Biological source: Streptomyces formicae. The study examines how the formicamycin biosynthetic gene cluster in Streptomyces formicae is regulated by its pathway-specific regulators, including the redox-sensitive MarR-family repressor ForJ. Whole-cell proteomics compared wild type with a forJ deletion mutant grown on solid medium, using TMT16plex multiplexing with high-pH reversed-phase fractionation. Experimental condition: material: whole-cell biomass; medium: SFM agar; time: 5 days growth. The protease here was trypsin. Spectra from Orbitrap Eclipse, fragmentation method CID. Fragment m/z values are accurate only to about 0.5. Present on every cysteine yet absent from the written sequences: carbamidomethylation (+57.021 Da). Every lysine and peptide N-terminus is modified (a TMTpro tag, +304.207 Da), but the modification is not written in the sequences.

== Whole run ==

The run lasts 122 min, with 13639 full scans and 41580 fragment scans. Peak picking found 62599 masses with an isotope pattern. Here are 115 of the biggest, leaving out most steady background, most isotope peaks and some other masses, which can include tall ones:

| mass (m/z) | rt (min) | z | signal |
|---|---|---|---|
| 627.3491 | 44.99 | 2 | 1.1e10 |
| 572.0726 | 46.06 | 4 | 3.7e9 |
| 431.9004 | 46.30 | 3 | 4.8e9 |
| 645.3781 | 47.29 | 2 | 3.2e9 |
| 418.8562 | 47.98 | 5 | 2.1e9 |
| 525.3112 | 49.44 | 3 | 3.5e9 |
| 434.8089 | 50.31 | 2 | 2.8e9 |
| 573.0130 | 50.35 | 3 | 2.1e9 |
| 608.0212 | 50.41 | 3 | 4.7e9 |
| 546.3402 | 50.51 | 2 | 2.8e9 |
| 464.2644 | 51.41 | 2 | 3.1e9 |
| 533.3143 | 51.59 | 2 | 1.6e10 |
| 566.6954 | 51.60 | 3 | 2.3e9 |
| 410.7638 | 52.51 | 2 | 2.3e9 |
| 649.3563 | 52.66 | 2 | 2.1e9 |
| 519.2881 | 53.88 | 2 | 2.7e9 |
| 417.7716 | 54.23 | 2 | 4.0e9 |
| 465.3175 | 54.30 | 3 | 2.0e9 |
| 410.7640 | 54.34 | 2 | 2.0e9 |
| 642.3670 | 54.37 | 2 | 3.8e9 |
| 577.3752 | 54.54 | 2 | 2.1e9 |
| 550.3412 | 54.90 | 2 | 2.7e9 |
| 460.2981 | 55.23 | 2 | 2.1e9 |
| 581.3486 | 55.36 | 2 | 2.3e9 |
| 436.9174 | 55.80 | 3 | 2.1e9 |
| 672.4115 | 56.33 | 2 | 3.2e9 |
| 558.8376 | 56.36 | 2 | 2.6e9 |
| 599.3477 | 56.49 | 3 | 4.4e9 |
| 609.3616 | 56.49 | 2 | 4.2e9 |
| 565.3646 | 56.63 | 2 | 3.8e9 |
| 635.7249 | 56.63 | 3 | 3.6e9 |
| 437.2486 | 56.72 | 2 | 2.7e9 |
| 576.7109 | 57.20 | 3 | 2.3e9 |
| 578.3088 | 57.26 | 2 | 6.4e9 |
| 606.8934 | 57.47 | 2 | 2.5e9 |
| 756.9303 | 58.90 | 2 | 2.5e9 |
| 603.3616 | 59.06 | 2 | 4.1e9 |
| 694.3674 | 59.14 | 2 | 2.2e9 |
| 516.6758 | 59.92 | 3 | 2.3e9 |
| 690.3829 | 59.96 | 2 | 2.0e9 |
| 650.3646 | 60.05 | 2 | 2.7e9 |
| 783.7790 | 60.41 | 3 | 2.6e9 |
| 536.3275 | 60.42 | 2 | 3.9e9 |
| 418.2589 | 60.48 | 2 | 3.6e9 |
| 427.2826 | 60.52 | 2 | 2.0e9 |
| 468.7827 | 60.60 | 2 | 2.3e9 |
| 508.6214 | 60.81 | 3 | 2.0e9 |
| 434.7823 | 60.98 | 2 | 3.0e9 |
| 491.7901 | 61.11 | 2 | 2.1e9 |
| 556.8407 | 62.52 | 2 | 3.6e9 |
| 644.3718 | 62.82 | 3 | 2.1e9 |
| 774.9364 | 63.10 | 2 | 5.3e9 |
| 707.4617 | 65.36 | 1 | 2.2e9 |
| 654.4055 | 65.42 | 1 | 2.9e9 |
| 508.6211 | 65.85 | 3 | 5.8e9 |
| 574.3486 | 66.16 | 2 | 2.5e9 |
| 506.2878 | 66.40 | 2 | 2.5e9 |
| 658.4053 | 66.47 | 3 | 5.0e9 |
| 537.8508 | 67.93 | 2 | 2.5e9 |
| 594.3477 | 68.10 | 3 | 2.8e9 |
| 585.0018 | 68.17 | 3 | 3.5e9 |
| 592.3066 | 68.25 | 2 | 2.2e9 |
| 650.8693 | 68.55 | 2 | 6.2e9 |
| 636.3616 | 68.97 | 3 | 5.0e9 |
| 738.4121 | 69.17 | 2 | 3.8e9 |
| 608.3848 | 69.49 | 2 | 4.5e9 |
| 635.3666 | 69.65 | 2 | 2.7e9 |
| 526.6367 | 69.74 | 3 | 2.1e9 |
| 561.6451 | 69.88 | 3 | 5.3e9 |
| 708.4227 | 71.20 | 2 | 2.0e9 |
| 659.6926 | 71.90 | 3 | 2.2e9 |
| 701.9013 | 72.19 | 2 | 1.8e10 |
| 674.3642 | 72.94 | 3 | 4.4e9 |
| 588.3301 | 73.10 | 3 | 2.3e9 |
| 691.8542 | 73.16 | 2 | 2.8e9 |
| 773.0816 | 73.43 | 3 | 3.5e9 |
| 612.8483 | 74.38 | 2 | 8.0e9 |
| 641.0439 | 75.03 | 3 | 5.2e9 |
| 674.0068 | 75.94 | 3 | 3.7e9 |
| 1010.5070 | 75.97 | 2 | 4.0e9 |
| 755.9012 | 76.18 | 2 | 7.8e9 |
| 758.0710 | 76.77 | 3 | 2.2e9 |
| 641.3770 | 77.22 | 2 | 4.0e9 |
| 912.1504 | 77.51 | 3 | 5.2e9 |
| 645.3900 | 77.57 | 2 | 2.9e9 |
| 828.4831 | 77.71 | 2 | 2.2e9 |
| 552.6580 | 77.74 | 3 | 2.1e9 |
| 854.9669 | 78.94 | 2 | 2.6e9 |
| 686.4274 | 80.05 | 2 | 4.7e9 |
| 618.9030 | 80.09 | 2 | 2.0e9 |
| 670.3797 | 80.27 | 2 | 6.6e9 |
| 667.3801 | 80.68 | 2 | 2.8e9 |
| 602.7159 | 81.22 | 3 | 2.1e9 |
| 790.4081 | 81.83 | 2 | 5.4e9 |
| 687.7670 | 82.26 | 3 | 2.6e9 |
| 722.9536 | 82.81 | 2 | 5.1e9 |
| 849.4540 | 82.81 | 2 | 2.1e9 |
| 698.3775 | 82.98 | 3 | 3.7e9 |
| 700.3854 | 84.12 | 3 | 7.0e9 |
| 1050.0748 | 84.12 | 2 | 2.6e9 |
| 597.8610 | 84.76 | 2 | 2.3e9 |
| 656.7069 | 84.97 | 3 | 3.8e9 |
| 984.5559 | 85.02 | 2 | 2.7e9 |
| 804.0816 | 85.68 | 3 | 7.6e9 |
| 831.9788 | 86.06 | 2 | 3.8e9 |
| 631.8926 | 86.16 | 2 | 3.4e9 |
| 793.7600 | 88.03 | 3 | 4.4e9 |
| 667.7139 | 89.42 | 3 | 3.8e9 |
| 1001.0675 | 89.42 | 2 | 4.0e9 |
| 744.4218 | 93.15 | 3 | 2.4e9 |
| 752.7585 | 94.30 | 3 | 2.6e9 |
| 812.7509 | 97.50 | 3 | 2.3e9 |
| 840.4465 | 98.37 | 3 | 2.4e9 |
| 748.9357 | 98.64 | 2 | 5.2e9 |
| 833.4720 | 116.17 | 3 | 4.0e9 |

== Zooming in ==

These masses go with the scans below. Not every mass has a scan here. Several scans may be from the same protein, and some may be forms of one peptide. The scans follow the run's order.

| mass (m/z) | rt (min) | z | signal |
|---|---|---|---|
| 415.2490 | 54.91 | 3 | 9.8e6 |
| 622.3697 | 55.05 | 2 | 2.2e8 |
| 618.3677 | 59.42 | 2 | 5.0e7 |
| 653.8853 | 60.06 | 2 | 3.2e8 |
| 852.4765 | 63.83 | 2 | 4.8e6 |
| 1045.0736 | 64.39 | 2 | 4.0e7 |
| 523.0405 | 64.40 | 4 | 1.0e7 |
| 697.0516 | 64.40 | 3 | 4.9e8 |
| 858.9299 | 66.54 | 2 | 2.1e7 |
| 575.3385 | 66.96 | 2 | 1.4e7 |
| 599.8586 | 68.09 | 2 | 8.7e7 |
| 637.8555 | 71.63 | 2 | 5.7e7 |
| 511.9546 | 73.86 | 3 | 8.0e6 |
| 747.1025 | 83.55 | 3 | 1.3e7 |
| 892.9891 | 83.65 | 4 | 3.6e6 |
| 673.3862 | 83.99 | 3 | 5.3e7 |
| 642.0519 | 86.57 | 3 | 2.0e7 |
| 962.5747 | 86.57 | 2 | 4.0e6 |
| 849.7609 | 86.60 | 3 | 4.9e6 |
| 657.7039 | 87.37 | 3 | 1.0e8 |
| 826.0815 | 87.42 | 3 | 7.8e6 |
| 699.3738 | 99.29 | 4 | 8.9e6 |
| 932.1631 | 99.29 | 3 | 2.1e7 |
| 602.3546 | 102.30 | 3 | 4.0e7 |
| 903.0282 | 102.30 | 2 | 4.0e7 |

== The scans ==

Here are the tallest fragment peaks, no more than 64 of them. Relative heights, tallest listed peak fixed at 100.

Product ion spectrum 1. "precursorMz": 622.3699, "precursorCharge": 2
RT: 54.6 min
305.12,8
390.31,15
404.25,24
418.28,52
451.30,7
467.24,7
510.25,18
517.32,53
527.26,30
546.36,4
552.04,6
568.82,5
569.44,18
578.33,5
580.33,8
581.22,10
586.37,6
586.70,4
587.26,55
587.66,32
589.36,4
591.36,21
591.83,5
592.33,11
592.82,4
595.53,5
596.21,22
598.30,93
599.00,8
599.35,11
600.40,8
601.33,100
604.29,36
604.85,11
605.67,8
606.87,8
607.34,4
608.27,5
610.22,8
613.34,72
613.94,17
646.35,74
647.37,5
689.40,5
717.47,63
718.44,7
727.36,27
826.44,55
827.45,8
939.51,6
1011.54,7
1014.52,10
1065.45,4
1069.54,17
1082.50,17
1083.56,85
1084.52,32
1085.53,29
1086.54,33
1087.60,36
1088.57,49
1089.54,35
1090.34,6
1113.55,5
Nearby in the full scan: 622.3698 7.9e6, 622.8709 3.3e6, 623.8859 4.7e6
Top hit: LVEAPPGTR (confidence 99%)
What each peak is:
527.26 y_5
598.30 y_6
727.36 y_7
826.44 y_8
418.28 b_1
517.32 b_2
646.35 b_3
717.47 b_4
1069.54 b_8
510.25 y_5-NH3
580.33 y_6-H2O
581.22 y_6-NH3
390.31 a_1
689.40 a_4
613.34 precursor-H2O^2+
647.37 b_3 13C
718.44 b_4 13C
827.45 y_8 13C

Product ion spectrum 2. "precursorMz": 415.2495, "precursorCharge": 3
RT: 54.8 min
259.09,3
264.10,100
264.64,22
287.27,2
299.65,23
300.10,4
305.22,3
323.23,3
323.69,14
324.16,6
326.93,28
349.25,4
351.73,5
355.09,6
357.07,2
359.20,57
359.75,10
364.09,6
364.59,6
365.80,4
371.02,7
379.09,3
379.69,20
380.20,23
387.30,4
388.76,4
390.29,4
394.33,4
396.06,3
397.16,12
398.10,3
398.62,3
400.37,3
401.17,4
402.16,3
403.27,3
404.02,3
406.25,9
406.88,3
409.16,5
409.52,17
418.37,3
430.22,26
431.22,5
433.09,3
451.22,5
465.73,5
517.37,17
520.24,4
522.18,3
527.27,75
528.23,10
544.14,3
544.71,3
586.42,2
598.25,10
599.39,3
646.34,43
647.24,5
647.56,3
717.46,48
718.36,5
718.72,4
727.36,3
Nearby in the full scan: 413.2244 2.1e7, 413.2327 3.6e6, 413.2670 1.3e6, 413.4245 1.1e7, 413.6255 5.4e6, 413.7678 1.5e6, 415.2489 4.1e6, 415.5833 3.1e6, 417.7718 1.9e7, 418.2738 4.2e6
The same neutral mass as scan 1, at another charge and at about the same time. Shared peaks include scan 1's b_1, b_2, b_3, b_4, y_5, y_6 and y_7.
Top hit: LVEAPPGTR (confidence 99%)
What each peak is:
430.22 y_4
527.27 y_5
264.10 y_5^2+
598.25 y_6
299.65 y_6^2+
727.36 y_7
418.37 b_1
517.37 b_2
646.34 b_3
717.46 b_4
359.20 b_4^2+
390.29 a_1
409.52 precursor-H2O^3+
431.22 y_4 13C
528.23 y_5 13C
599.39 y_6 13C
647.24 b_3 13C
718.36 b_4 13C

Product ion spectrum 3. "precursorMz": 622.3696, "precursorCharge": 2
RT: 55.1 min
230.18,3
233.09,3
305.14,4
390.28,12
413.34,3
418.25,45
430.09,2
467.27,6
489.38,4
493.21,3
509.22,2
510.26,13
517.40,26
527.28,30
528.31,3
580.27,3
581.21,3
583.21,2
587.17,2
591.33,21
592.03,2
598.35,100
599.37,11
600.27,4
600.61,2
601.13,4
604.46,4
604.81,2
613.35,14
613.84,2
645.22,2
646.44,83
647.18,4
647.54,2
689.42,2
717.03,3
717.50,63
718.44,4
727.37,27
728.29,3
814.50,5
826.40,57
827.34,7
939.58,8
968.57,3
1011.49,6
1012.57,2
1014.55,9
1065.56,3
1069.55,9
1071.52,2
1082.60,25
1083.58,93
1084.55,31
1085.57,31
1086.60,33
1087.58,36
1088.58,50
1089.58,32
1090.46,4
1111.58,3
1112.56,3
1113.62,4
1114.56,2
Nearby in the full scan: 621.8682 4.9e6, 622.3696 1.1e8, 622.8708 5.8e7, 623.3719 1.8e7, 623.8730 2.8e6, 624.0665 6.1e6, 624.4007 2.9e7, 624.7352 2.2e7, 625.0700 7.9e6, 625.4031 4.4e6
The same precursor as scan 1. Recurring here: scan 1's b_2, b_3, b_4, b_8, y_5, y_6, y_7 and y_8.
Top hit: LVEAPPGTR (confidence 99%)
What each peak is:
527.28 y_5
598.35 y_6
727.37 y_7
826.40 y_8
418.25 b_1
517.40 b_2
646.44 b_3
717.50 b_4
814.50 b_5
968.57 b_7
1069.55 b_8
509.22 y_5-H2O
510.26 y_5-NH3
580.27 y_6-H2O
390.28 a_1
489.38 a_2
689.42 a_4
613.35 precursor-H2O^2+
528.31 y_5 13C
599.37 y_6 13C
718.44 b_4 13C
728.29 y_7 13C
827.34 y_8 13C

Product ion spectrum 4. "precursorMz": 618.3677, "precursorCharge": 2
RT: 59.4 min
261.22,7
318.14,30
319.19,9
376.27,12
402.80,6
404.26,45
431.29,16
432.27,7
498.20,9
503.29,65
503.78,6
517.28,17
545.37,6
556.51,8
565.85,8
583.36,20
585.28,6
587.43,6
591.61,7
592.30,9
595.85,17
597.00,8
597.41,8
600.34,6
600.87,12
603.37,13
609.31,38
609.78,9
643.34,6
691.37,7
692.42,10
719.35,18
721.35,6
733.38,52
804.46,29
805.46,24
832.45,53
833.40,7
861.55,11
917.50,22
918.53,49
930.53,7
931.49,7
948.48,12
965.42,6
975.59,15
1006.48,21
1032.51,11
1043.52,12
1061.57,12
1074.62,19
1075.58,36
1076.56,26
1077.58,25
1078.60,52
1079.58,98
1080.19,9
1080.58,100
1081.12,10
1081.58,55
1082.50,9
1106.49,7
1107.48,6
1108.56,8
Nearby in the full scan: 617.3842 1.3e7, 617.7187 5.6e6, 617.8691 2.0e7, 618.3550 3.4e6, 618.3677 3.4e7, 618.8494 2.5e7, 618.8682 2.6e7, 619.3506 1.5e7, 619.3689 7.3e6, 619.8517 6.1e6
Top hit: VISEAGSLR (confidence 99%)
What each peak is:
503.29 y_5
719.35 y_7
832.45 y_8
404.26 b_1
517.28 b_2
733.38 b_4
804.46 b_5
861.55 b_6
948.48 b_7
1061.57 b_8
930.53 b_7-H2O
1043.52 b_8-H2O
376.27 a_1
609.31 precursor-H2O^2+
833.40 y_8 13C

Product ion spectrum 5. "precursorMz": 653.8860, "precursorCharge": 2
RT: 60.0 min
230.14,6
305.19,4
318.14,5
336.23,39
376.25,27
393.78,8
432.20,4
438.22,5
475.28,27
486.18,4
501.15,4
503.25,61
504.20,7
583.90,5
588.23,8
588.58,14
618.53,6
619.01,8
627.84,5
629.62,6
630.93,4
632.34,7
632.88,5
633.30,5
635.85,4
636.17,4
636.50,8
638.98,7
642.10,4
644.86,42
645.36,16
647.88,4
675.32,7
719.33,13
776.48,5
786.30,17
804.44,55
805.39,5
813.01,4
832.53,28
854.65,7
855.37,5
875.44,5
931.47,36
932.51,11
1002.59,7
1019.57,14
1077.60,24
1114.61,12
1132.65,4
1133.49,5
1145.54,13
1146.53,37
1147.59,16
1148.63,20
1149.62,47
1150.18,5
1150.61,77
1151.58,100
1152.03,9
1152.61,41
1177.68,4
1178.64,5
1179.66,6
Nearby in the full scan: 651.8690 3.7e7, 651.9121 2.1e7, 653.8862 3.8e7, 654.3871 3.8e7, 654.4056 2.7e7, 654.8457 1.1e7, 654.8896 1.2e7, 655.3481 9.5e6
Compared with scan 4, the neutral mass is about 71.04 Da heavier. Shared peaks include that scan's y_5, y_7 and y_8. Shifted by that mass: scan 4's b_1 to 475.28 (b_2 here), b_2 to 588.23 (b_3 here), b_4 to 804.44 (b_5 here), b_5 to 875.44 (b_6 here), b_6 to 932.51 (b_7 here).
Top hit: AVISEAGSLR (confidence 99%)
What each peak is:
432.20 y_4
503.25 y_5
632.34 y_6
719.33 y_7
832.53 y_8
931.47 y_9
376.25 b_1
475.28 b_2
588.23 b_3
675.32 b_4
804.44 b_5
875.44 b_6
932.51 b_7
1019.57 b_8
1132.65 b_9
486.18 y_5-NH3
1114.61 b_9-H2O
776.48 a_5
644.86 precursor-H2O^2+
504.20 y_5 13C
805.39 b_5 13C

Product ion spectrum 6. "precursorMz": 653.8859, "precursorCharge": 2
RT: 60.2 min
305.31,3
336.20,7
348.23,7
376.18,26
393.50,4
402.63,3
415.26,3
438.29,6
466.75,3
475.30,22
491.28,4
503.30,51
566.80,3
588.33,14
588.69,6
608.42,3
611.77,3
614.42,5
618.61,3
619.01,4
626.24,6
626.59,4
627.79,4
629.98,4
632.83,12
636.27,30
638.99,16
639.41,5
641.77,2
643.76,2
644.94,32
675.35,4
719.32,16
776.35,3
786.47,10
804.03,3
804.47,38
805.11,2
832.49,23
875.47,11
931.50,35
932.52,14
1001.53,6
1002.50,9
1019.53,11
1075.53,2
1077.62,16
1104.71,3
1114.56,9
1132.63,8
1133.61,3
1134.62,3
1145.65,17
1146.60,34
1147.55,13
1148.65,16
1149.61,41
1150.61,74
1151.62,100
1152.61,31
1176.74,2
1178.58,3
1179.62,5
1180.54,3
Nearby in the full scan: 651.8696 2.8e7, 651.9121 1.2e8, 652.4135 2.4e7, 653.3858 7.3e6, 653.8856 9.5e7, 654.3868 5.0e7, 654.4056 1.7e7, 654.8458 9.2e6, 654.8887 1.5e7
The same precursor as scan 5 and at about the same time. The peaks in common include that scan's b_6, b_7, b_8, b_9, y_5, y_7, y_8 and y_9.
Top hit: AVISEAGSLR (confidence 99%)
What each peak is:
503.30 y_5
719.32 y_7
832.49 y_8
931.50 y_9
376.18 b_1
475.30 b_2
588.33 b_3
675.35 b_4
804.47 b_5
875.47 b_6
932.52 b_7
1019.53 b_8
1132.63 b_9
415.26 y_4-NH3
786.47 b_5-H2O
1001.53 b_8-H2O
1114.56 b_9-H2O
348.23 a_1
1104.71 a_9
644.94 precursor-H2O^2+
1133.61 b_9 13C

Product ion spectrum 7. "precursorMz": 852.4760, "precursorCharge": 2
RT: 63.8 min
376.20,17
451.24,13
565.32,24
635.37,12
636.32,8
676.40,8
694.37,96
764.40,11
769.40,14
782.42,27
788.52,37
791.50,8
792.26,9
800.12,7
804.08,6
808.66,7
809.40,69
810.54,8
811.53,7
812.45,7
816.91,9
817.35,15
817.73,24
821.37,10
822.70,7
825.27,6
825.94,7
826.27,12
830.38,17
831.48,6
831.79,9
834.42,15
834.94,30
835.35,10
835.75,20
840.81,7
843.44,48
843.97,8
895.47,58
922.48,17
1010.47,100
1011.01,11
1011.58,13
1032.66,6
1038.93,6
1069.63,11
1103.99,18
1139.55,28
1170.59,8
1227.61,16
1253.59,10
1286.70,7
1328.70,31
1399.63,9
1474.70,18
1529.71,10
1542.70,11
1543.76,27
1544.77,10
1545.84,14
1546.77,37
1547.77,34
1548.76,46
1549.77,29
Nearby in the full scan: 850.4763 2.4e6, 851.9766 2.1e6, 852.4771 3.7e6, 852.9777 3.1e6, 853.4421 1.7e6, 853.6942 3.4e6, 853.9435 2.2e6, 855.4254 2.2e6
Top hit: ATGTFLN[+0.9840]ENK (confidence 99%)
What each peak is:
451.24 y_1
565.32 y_2
694.37 y_3
809.40 y_4
922.48 y_5
1069.63 y_6
1170.59 y_7
1227.61 y_8
1328.70 y_9
376.20 b_1
635.37 b_4
782.42 b_5
895.47 b_6
1010.47 b_7
1139.55 b_8
1253.59 b_9
676.40 y_3-H2O
764.40 b_5-H2O
843.44 precursor-H2O^2+
810.54 y_4 13C

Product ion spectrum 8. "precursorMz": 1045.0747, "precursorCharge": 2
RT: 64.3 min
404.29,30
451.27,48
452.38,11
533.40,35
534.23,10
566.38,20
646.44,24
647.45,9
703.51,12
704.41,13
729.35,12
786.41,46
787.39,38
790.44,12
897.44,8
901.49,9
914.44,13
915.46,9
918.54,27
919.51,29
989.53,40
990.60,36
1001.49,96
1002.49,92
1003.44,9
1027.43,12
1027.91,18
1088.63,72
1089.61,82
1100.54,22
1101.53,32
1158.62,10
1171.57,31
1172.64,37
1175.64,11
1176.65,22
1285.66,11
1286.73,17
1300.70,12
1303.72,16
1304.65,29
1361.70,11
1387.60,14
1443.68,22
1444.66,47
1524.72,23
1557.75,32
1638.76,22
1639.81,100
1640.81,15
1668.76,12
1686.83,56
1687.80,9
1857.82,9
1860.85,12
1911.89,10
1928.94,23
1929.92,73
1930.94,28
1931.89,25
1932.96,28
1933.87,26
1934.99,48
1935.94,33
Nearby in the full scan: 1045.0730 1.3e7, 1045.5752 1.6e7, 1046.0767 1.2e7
Top hit: VELGSQAVSQGYDK (confidence 99%)
What each peak is:
451.27 y_1
566.38 y_2
729.35 y_3
786.41 y_4
914.44 y_5
1001.49 y_6
1100.54 y_7
1171.57 y_8
1443.68 y_11
404.29 b_1
533.40 b_2
646.44 b_3
703.51 b_4
790.44 b_5
918.54 b_6
989.53 b_7
1088.63 b_8
1175.64 b_9
1303.72 b_10
1638.76 b_13
897.44 y_5-NH3
1668.76 y_13-NH3
901.49 b_6-NH3
1158.62 b_9-NH3
1285.66 b_10-H2O
1286.73 b_10-NH3
452.38 y_1 13C
534.23 b_2 13C
647.45 b_3 13C
915.46 y_5 13C

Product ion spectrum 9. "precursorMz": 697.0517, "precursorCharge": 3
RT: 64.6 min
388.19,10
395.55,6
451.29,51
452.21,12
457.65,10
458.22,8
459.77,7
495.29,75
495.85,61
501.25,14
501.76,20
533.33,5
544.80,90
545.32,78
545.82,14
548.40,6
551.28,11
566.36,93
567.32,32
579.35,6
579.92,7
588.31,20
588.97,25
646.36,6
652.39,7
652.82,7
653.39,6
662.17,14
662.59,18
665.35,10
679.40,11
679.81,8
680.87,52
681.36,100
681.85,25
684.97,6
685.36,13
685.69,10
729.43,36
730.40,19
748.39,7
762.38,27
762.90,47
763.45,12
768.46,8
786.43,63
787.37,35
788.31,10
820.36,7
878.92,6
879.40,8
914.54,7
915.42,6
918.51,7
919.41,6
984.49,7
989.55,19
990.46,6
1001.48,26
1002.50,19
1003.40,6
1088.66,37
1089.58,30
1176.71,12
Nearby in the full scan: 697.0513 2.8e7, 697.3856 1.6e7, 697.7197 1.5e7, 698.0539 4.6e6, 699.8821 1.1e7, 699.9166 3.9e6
The same neutral mass as scan 8, in a different charge state and at about the same time. The peaks in common include that scan's b_7, b_8, y_1, y_2, y_3, y_4, y_5 and y_6.
Top hit: VELGSQAVSQGYDK (confidence 99%)
What each peak is:
451.29 y_1
566.36 y_2
729.43 y_3
786.43 y_4
914.54 y_5
457.65 y_5^2+
1001.48 y_6
501.25 y_6^2+
551.28 y_7^2+
533.33 b_2
646.36 b_3
918.51 b_6
989.55 b_7
495.29 b_7^2+
1088.66 b_8
544.80 b_8^2+
588.31 b_9^2+
652.39 b_10^2+
681.36 b_11^2+
762.90 b_12^2+
548.40 y_2-H2O
768.46 y_4-H2O
984.49 y_6-NH3
684.97 y_10-H2O^2+
579.35 b_9-H2O^2+
452.21 y_1 13C
567.32 y_2 13C
730.40 y_3 13C
787.37 y_4 13C
990.46 b_7 13C
1002.50 y_6 13C
1089.58 b_8 13C

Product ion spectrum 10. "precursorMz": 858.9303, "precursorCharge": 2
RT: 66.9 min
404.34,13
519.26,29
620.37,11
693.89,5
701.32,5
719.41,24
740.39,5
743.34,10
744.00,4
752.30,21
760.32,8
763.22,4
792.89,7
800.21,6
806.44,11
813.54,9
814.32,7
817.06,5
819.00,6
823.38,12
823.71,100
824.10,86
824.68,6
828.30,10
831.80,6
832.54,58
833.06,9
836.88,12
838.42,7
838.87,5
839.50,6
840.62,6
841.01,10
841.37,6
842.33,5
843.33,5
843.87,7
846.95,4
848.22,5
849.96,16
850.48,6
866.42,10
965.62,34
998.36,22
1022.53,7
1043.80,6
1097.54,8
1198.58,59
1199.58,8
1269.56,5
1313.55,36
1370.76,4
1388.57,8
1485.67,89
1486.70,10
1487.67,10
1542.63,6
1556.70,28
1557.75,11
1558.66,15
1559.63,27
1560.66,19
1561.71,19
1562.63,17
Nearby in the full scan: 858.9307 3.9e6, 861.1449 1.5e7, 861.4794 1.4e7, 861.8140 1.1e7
Top hit: VDTVFVGSCTN[+0.9840]GR (confidence 99%)
What each peak is:
752.30 y_7
998.36 y_9
1097.54 y_10
1198.58 y_11
1313.55 y_12
404.34 b_1
519.26 b_2
620.37 b_3
719.41 b_4
866.42 b_5
965.62 b_6
1022.53 b_7
1269.56 b_9
1370.76 b_10
1485.67 b_11
1542.63 b_12
701.32 b_4-H2O
838.42 a_5
849.96 precursor-H2O^2+
1199.58 y_11 13C
1486.70 b_11 13C

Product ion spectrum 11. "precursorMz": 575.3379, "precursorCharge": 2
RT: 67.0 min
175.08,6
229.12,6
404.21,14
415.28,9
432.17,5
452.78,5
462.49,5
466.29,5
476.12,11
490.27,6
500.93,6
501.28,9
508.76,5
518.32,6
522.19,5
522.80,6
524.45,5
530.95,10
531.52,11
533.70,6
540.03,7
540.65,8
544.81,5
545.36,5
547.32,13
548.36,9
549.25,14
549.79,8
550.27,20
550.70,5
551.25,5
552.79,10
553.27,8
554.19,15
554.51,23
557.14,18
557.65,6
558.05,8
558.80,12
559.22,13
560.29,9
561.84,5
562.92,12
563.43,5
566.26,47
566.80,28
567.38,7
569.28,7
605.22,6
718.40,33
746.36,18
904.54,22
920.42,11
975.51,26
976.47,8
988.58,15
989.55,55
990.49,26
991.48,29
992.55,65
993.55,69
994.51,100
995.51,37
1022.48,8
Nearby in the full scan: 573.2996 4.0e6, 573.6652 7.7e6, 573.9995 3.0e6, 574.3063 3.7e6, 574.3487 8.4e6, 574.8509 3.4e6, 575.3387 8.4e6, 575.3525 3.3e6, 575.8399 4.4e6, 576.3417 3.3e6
Top hit: VNSIWAR (confidence 98%)
What each peak is:
175.08 y_1
432.17 y_3
545.36 y_4
746.36 y_6
404.21 b_1
518.32 b_2
605.22 b_3
718.40 b_4
904.54 b_5
975.51 b_6
229.12 y_2-NH3
501.28 b_2-NH3
490.27 a_2
566.26 precursor-H2O^2+
976.47 b_6 13C

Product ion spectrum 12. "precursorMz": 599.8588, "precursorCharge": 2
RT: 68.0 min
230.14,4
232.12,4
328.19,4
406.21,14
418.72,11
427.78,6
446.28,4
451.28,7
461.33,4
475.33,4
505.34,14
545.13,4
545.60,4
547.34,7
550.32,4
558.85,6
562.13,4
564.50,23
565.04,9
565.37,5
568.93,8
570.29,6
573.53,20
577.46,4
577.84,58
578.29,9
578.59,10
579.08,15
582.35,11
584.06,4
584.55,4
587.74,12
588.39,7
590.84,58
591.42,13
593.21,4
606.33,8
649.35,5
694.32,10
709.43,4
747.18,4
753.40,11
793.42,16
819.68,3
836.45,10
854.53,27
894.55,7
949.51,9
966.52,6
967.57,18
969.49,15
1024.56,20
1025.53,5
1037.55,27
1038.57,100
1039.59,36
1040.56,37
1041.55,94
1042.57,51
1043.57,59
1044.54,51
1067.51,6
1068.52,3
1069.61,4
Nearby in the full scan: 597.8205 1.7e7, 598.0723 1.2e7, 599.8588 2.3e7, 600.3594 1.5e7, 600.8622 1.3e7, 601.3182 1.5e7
Top hit: TVTFTIGR (confidence 99%)
What each peak is:
232.12 y_2
446.28 y_4
593.21 y_5
694.32 y_6
793.42 y_7
406.21 b_1
505.34 b_2
606.33 b_3
753.40 b_4
854.53 b_5
967.57 b_6
1024.56 b_7
328.19 y_3-NH3
588.39 b_3-H2O
836.45 b_5-H2O
949.51 b_6-H2O
578.29 a_3
590.84 precursor-H2O^2+
1025.53 b_7 13C

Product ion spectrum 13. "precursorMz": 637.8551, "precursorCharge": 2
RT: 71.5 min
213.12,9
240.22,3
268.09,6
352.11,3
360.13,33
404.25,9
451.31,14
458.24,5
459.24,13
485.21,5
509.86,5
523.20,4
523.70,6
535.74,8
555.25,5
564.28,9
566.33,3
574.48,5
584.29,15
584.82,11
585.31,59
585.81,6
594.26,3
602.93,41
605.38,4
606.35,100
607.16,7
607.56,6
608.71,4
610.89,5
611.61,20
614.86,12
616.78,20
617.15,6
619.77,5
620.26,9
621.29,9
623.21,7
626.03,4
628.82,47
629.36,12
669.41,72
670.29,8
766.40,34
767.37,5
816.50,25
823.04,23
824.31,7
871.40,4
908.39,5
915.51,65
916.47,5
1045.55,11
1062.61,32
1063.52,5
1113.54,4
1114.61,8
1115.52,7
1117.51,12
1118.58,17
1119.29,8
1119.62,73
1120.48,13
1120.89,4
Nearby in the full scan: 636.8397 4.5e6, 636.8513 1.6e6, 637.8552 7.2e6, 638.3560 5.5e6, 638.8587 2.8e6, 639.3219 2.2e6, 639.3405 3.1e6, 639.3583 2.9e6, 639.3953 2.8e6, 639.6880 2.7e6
Top hit: VSDPIVFGH (confidence 99%)
What each peak is:
213.12 y_2
360.13 y_3
459.24 y_4
669.41 y_6
871.40 y_8
404.25 b_1
606.35 b_3
816.50 b_5
915.51 b_6
1062.61 b_7
1119.62 b_8
628.82 precursor-H2O^2+
607.16 b_3 13C
670.29 y_6 13C
916.47 b_6 13C
1063.52 b_7 13C
1120.48 b_8 13C

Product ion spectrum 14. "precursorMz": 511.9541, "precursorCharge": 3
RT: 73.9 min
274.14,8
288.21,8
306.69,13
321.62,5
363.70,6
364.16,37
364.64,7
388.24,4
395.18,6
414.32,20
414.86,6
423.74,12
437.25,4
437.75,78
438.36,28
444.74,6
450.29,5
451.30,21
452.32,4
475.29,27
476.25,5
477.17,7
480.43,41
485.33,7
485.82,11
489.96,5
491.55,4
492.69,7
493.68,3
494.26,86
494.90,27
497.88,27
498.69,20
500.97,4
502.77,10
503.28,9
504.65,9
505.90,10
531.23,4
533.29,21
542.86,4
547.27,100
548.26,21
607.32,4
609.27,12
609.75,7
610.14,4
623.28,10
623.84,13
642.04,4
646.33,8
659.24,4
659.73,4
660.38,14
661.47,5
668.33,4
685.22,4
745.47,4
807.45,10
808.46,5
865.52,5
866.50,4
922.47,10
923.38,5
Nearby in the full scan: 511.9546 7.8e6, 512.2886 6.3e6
Top hit: AVHDFIPGFAR (confidence 98%)
What each peak is:
450.29 y_4
547.27 y_5
274.14 y_5^2+
660.38 y_6
807.45 y_7
922.47 y_8
475.29 b_2
306.69 b_3^2+
364.16 b_4^2+
437.75 b_5^2+
494.26 b_6^2+
542.86 b_7^2+
505.90 precursor-H2O^3+
476.25 b_2 13C
548.26 y_5 13C
661.47 y_6 13C
808.46 y_7 13C
923.38 y_8 13C

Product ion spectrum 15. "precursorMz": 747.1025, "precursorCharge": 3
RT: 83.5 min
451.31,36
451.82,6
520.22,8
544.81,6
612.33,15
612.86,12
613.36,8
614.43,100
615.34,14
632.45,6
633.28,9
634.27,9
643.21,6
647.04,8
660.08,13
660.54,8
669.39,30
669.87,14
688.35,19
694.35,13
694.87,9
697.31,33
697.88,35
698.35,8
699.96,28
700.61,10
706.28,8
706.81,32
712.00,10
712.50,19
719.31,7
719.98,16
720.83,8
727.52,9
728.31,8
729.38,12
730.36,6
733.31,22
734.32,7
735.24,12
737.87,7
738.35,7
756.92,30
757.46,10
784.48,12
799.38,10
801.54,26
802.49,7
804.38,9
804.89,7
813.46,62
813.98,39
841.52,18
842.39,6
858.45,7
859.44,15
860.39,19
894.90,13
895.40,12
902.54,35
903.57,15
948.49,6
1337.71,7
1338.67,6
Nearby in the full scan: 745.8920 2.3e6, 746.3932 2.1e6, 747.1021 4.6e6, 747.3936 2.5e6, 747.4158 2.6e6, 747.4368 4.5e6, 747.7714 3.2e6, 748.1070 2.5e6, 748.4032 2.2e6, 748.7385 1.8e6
Top hit: LAAAGLTPNDGLGGIYK (confidence 99%)
What each peak is:
451.31 y_1
614.43 y_2
727.52 y_3
784.48 y_4
841.52 y_5
1337.71 y_10
669.39 y_10^2+
719.98 y_11^2+
688.35 b_5
801.54 b_6
902.54 b_7
451.82 b_7^2+
699.96 b_12^2+
756.92 b_14^2+
813.46 b_15^2+
894.90 b_16^2+
615.34 y_2 13C
802.49 b_6 13C
842.39 y_5 13C
903.57 b_7 13C
1338.67 y_10 13C

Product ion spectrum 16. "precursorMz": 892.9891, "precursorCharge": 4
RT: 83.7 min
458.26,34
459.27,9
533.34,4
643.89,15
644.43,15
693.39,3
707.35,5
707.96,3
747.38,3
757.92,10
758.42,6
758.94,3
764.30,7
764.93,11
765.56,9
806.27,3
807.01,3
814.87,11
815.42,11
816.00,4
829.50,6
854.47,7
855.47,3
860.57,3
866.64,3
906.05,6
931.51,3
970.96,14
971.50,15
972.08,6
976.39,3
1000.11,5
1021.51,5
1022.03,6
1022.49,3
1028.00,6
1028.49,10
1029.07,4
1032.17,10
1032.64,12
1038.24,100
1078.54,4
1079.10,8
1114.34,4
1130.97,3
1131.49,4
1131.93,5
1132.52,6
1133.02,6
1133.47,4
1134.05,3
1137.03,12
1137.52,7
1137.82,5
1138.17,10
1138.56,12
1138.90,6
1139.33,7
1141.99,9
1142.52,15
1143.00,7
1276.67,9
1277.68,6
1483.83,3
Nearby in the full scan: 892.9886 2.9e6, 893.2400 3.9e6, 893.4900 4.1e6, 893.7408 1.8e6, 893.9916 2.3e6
Top hit: LDLTIATEDHNTPTLDIDKPIADPVSR (confidence 99%)
What each peak is:
458.26 y_4
644.43 y_6
854.47 y_8
643.89 y_9^2+
757.92 y_11^2+
971.50 y_15^2+
1021.51 y_16^2+
1078.54 y_17^2+
533.34 b_2
747.38 b_4
860.57 b_5
931.51 b_6
1032.64 b_7
1276.67 b_9
707.35 b_10^2+
814.87 b_12^2+
1028.49 b_16^2+
1142.52 b_18^2+
1038.24 b_23^3+
1138.56 y_18-NH3^2+ or y_18-H2O^2+
459.27 y_4 13C
855.47 y_8 13C
1277.68 b_9 13C

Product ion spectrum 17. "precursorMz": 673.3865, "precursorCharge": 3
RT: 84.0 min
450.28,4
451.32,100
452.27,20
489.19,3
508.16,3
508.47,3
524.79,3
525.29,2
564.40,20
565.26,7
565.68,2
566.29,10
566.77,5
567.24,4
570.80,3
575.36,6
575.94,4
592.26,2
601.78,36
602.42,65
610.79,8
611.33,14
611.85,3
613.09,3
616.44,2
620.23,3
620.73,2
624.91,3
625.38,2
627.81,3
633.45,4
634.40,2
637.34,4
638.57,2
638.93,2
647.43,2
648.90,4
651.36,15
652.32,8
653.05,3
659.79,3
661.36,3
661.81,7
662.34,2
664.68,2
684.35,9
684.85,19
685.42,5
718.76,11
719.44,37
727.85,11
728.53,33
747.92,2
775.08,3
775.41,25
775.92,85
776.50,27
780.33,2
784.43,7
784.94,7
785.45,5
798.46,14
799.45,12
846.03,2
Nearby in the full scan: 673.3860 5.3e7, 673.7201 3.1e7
Top hit: IM[+15.9949]SPVEATAFSLK (confidence 99%)
What each peak is:
451.32 y_1
564.40 y_2
651.36 y_3
798.46 y_4
611.33 b_9^2+
684.85 b_10^2+
566.29 b_8-H2O^2+
601.78 b_9-H2O^2+
775.41 b_12-H2O^2+
727.85 b_11^2+ or y_11^2+
452.27 y_1 13C

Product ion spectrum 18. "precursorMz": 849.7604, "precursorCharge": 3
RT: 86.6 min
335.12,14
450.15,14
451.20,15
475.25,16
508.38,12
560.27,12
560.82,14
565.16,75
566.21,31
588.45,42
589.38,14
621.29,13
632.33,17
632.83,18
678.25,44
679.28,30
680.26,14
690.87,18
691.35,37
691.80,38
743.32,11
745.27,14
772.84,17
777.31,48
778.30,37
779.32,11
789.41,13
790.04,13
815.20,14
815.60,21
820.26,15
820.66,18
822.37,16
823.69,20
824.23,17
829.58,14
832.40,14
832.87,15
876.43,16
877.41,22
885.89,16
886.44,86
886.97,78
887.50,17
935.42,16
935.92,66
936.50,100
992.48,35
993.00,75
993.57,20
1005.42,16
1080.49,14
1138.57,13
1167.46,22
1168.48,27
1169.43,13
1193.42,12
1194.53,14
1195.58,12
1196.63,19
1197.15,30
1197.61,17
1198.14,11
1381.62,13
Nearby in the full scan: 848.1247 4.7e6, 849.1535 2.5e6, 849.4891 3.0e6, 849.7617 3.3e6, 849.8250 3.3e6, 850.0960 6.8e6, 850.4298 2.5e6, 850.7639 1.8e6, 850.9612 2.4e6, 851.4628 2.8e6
Top hit: AVLPDSSYSGVYQVVLDDCR (confidence 99%)
What each peak is:
335.12 y_2
450.15 y_3
565.16 y_4
678.25 y_5
777.31 y_6
876.43 y_7
1167.46 y_9
475.25 b_2
588.45 b_3
691.35 b_11^2+
772.84 b_12^2+
886.44 b_14^2+
935.92 b_15^2+
992.48 b_16^2+
632.33 b_10-H2O^2+
1196.63 a_9
566.21 y_4 13C
589.38 b_3 13C

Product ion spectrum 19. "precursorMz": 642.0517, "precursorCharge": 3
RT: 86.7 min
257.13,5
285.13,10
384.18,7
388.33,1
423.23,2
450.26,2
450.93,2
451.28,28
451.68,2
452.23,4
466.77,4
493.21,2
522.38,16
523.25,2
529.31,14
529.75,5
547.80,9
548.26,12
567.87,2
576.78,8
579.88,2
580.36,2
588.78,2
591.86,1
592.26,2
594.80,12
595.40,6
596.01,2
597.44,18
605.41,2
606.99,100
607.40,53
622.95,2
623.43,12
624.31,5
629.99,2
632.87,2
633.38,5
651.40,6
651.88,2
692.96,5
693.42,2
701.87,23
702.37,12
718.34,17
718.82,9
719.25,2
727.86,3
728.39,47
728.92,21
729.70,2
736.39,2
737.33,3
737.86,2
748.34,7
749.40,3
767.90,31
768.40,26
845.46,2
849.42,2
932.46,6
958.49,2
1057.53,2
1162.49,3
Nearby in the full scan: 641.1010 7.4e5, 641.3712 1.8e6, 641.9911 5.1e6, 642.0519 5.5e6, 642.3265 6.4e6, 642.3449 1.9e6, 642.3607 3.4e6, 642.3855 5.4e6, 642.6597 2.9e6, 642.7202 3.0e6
Top hit: AESGVPIVMLTAK (confidence 99%)
What each peak is:
451.28 y_1
522.38 y_2
623.43 y_3
748.34 b_5
845.46 b_6
529.31 b_8^2+
594.80 b_9^2+
651.40 b_10^2+
702.37 b_11^2+
737.33 b_12^2+
605.41 y_3-H2O
718.34 y_4-H2O
692.96 b_11-H2O^2+
728.39 b_12-H2O^2+
523.25 y_2 13C
624.31 y_3 13C
749.40 b_5 13C

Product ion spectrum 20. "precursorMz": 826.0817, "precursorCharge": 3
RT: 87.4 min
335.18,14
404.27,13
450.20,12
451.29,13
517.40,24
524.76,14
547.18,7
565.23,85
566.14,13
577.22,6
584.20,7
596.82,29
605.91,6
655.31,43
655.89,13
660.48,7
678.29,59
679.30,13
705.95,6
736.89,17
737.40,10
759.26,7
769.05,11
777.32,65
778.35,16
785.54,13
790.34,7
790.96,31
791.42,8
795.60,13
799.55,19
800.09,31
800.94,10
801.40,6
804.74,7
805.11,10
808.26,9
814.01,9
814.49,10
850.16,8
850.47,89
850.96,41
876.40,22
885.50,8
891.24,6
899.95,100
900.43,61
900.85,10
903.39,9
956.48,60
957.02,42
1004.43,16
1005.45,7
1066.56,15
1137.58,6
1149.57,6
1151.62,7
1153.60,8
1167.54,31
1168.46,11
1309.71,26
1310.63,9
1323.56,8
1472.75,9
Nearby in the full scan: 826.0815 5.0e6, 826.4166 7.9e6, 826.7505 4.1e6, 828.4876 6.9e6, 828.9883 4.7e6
Compared with scan 18, this peptide measures about 71.04 Da lighter. Recurring here: scan 18's y_2, y_3, y_4, y_5, y_6, y_7 and y_9. Moved by the same mass, divided by the ion's charge: scan 18's b_2 to 404.27 (b_1 here), b_3 to 517.40 (b_2 here), b_12^2+ to 736.89 (b_11^2+ here), b_14^2+ to 850.47 (b_13^2+ here), b_15^2+ to 899.95 (b_14^2+ here).
Top hit: VLPDSSYSGVYQVVLDDCR (confidence 99%)
What each peak is:
335.18 y_2
450.20 y_3
565.23 y_4
678.29 y_5
777.32 y_6
876.40 y_7
1004.43 y_8
1167.54 y_9
584.20 y_9^2+
1323.56 y_11
705.95 y_12^2+
404.27 b_1
517.40 b_2
903.39 b_6
1066.56 b_7
1153.60 b_8
605.91 b_9^2+
1309.71 b_10
655.31 b_10^2+
1472.75 b_11
736.89 b_11^2+
801.40 b_12^2+
850.47 b_13^2+
899.95 b_14^2+
956.48 b_15^2+
1151.62 b_18^2+
547.18 y_4-H2O
759.26 y_6-H2O
1149.57 y_9-H2O
885.50 b_6-H2O
596.82 b_9-H2O^2+
566.14 y_4 13C
679.30 y_5 13C
778.35 y_6 13C
1005.45 y_8 13C
1168.46 y_9 13C
1310.63 b_10 13C

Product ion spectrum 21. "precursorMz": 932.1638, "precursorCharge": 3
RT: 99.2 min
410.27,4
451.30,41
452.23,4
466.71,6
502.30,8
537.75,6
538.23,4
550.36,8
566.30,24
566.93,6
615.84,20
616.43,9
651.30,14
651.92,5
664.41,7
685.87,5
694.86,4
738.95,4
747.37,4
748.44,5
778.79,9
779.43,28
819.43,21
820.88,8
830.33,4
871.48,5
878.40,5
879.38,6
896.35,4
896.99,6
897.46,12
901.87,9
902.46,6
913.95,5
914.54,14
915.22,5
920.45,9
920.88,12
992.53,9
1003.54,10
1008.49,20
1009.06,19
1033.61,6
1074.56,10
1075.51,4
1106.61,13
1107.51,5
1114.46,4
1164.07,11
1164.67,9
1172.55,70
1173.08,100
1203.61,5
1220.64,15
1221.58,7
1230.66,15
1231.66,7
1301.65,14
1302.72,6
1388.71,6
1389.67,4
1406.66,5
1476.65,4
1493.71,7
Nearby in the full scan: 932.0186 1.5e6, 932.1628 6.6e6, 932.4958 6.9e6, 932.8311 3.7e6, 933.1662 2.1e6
Top hit: GWEAAIAAGVASWNNNVDNVK (confidence 99%)
What each peak is:
451.30 y_1
550.36 y_2
664.41 y_3
779.43 y_4
878.40 y_5
992.53 y_6
1106.61 y_7
1220.64 y_8
1406.66 y_9
1493.71 y_10
747.37 y_10^2+
896.35 y_14^2+
748.44 b_4
819.43 b_5
1003.54 b_7
502.30 b_7^2+
1074.56 b_8
566.30 b_9^2+
1230.66 b_10
615.84 b_10^2+
1301.65 b_11
651.30 b_11^2+
901.87 b_15^2+
1008.49 b_17^2+
1173.08 b_20^2+
1203.61 y_8-NH3
914.54 b_6-H2O
685.87 b_12-H2O^2+
1164.07 b_20-H2O^2+ or b_20-NH3^2+
452.23 y_1 13C
1075.51 b_8 13C
1107.51 y_7 13C
1221.58 y_8 13C
1231.66 b_10 13C
1302.72 b_11 13C

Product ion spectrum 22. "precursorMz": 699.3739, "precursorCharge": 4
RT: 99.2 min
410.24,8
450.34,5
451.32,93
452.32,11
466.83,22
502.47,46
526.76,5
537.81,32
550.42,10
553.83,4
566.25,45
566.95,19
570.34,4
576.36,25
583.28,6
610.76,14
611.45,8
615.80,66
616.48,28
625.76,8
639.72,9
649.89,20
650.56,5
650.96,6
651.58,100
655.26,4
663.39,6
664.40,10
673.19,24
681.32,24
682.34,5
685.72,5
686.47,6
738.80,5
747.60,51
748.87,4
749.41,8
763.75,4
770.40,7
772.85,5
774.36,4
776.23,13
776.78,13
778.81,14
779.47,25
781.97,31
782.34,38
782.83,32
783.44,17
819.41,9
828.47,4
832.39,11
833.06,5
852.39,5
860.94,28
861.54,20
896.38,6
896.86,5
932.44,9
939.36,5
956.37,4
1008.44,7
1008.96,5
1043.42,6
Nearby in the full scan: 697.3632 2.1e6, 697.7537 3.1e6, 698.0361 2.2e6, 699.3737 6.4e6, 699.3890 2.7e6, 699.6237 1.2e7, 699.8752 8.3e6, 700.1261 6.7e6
The same neutral mass as scan 21, at another charge and at about the same time. The peaks in common include that scan's b_7^2+, b_10^2+, b_11^2+, y_1, y_2, y_3, y_4 and y_10^2+.
Top hit: GWEAAIAAGVASWNNNVDNVK (confidence 99%)
What each peak is:
451.32 y_1
550.42 y_2
664.40 y_3
779.47 y_4
610.76 y_8^2+
747.60 y_10^2+
782.83 y_11^2+
832.39 y_12^2+
860.94 y_13^2+
819.41 b_5
932.44 b_6
502.47 b_7^2+
615.80 b_10^2+
651.58 b_11^2+
452.32 y_1 13C

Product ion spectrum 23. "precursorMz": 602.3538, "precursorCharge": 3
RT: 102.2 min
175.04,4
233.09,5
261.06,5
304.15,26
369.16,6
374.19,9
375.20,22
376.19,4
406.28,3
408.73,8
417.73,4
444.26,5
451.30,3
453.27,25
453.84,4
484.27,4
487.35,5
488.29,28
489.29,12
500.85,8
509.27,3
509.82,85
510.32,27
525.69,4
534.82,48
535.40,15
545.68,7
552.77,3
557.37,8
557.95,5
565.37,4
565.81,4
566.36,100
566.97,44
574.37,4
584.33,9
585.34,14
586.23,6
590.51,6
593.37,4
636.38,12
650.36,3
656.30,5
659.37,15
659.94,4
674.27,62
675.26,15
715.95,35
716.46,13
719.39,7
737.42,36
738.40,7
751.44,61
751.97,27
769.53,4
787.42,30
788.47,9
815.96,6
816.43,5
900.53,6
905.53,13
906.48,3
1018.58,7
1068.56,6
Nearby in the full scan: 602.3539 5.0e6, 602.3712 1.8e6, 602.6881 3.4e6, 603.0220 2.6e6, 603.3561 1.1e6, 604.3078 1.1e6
Top hit: FIATPALLADLAER (confidence 99%)
What each peak is:
175.04 y_1
304.15 y_2
375.20 y_3
488.29 y_4
674.27 y_6
787.42 y_7
900.53 y_8
1068.56 y_10
534.82 y_10^2+
585.34 y_11^2+
565.37 b_2
636.38 b_3
737.42 b_4
905.53 b_6
453.27 b_6^2+
1018.58 b_7
509.82 b_7^2+
566.36 b_8^2+
659.37 b_10^2+
715.95 b_11^2+
751.44 b_12^2+
815.96 b_13^2+
656.30 y_6-H2O
719.39 b_4-H2O
500.85 b_7-H2O^2+
557.37 b_8-H2O^2+
650.36 b_10-H2O^2+
376.19 y_3 13C
489.29 y_4 13C
675.26 y_6 13C
738.40 b_4 13C
788.47 y_7 13C
906.48 b_6 13C

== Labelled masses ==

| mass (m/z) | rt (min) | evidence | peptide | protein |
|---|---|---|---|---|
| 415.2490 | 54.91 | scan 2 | LVEAPPGTR | Extracellular small neutral protease (A0A291Q0S3) |
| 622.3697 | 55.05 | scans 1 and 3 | LVEAPPGTR | Extracellular small neutral protease (A0A291Q0S3) |
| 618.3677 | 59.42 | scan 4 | VISEAGSLR | Isocitrate dehydrogenase [NADP] (A0A291Q3V9) |
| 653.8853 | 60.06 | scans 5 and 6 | AVISEAGSLR | Isocitrate dehydrogenase [NADP] (A0A291Q3V9) |
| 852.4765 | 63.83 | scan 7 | ATGTFLN[+0.9840]ENK | Isocitrate dehydrogenase [NADP] (A0A291Q3V9) |
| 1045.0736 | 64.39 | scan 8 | VELGSQAVSQGYDK | Extracellular small neutral protease (A0A291Q0S3) |
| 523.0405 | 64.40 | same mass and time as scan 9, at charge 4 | VELGSQAVSQGYDK | Extracellular small neutral protease (A0A291Q0S3) |
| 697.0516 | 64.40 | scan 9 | VELGSQAVSQGYDK | Extracellular small neutral protease (A0A291Q0S3) |
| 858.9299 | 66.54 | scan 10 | VDTVFVGSCTN[+0.9840]GR | leuC |
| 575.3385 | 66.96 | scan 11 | VNSIWAR | Extracellular small neutral protease (A0A291QAH0) |
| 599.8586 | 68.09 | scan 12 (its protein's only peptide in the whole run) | TVTFTIGR | L,D-transpeptidase family protein (A0ABY3WEG5) (rests on one peptide) |
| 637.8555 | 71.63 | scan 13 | VSDPIVFGH | Isocitrate dehydrogenase [NADP] (A0A291Q3V9) |
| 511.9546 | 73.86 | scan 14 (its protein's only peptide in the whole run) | AVHDFIPGFAR | Alpha-ketoglutarate-dependent taurine dioxygenase (A0A291Q0S8) (rests on one peptide) |
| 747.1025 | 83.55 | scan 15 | LAAAGLTPNDGLGGIYK | Isocitrate dehydrogenase [NADP] (A0A291Q3V9) |
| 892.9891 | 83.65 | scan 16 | LDLTIATEDHNTPTLDIDKPIADPVSR | leuC |
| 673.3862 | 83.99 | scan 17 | IM[+15.9949]SPVEATAFSLK | Isocitrate dehydrogenase [NADP] (A0A291Q3V9) |
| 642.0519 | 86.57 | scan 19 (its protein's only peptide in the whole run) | AESGVPIVMLTAK | mtrA (rests on one peptide) |
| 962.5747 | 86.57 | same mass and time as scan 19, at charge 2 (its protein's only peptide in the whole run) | AESGVPIVMLTAK | mtrA (rests on one peptide) |
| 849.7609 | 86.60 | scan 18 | AVLPDSSYSGVYQVVLDDCR | Isocitrate dehydrogenase [NADP] (A0A291Q3V9) |
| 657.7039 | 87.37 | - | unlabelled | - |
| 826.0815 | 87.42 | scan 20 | VLPDSSYSGVYQVVLDDCR | Isocitrate dehydrogenase [NADP] (A0A291Q3V9) |
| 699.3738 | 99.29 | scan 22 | GWEAAIAAGVASWNNNVDNVK | Extracellular small neutral protease (A0A291Q0S3) |
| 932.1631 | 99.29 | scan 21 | GWEAAIAAGVASWNNNVDNVK | Extracellular small neutral protease (A0A291Q0S3) |
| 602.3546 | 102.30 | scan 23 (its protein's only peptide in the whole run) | FIATPALLADLAER | Isopenicillin N-epimerase (A0A291Q2A3) (rests on one peptide) |
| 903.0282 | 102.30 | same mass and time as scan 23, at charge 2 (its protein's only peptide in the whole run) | FIATPALLADLAER | Isopenicillin N-epimerase (A0A291Q2A3) (rests on one peptide) |

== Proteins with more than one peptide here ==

- Scans 1, 2, 3, 8, 9, 21 and 22: 3 peptides of Extracellular small neutral protease (KY5_0090c, A0A291Q0S3). These scans cover residues 53-82 and 109-122 of its 193 residues.
- Scans 4, 5, 6, 7, 13, 15, 17, 18 and 20: 8 peptides of Isocitrate dehydrogenase [NADP] (KY5_1371c, A0A291Q3V9). These scans cover residues 188-197, 261-269, 286-302, 373-392, 516-528 and 634-643 of its 739 residues.
- Scans 10 and 16: 2 peptides of 3-isopropylmalate dehydratase large subunit (leuC, A0ABY3WIP8). These scans cover residues 54-80 and 339-351 of its 477 residues.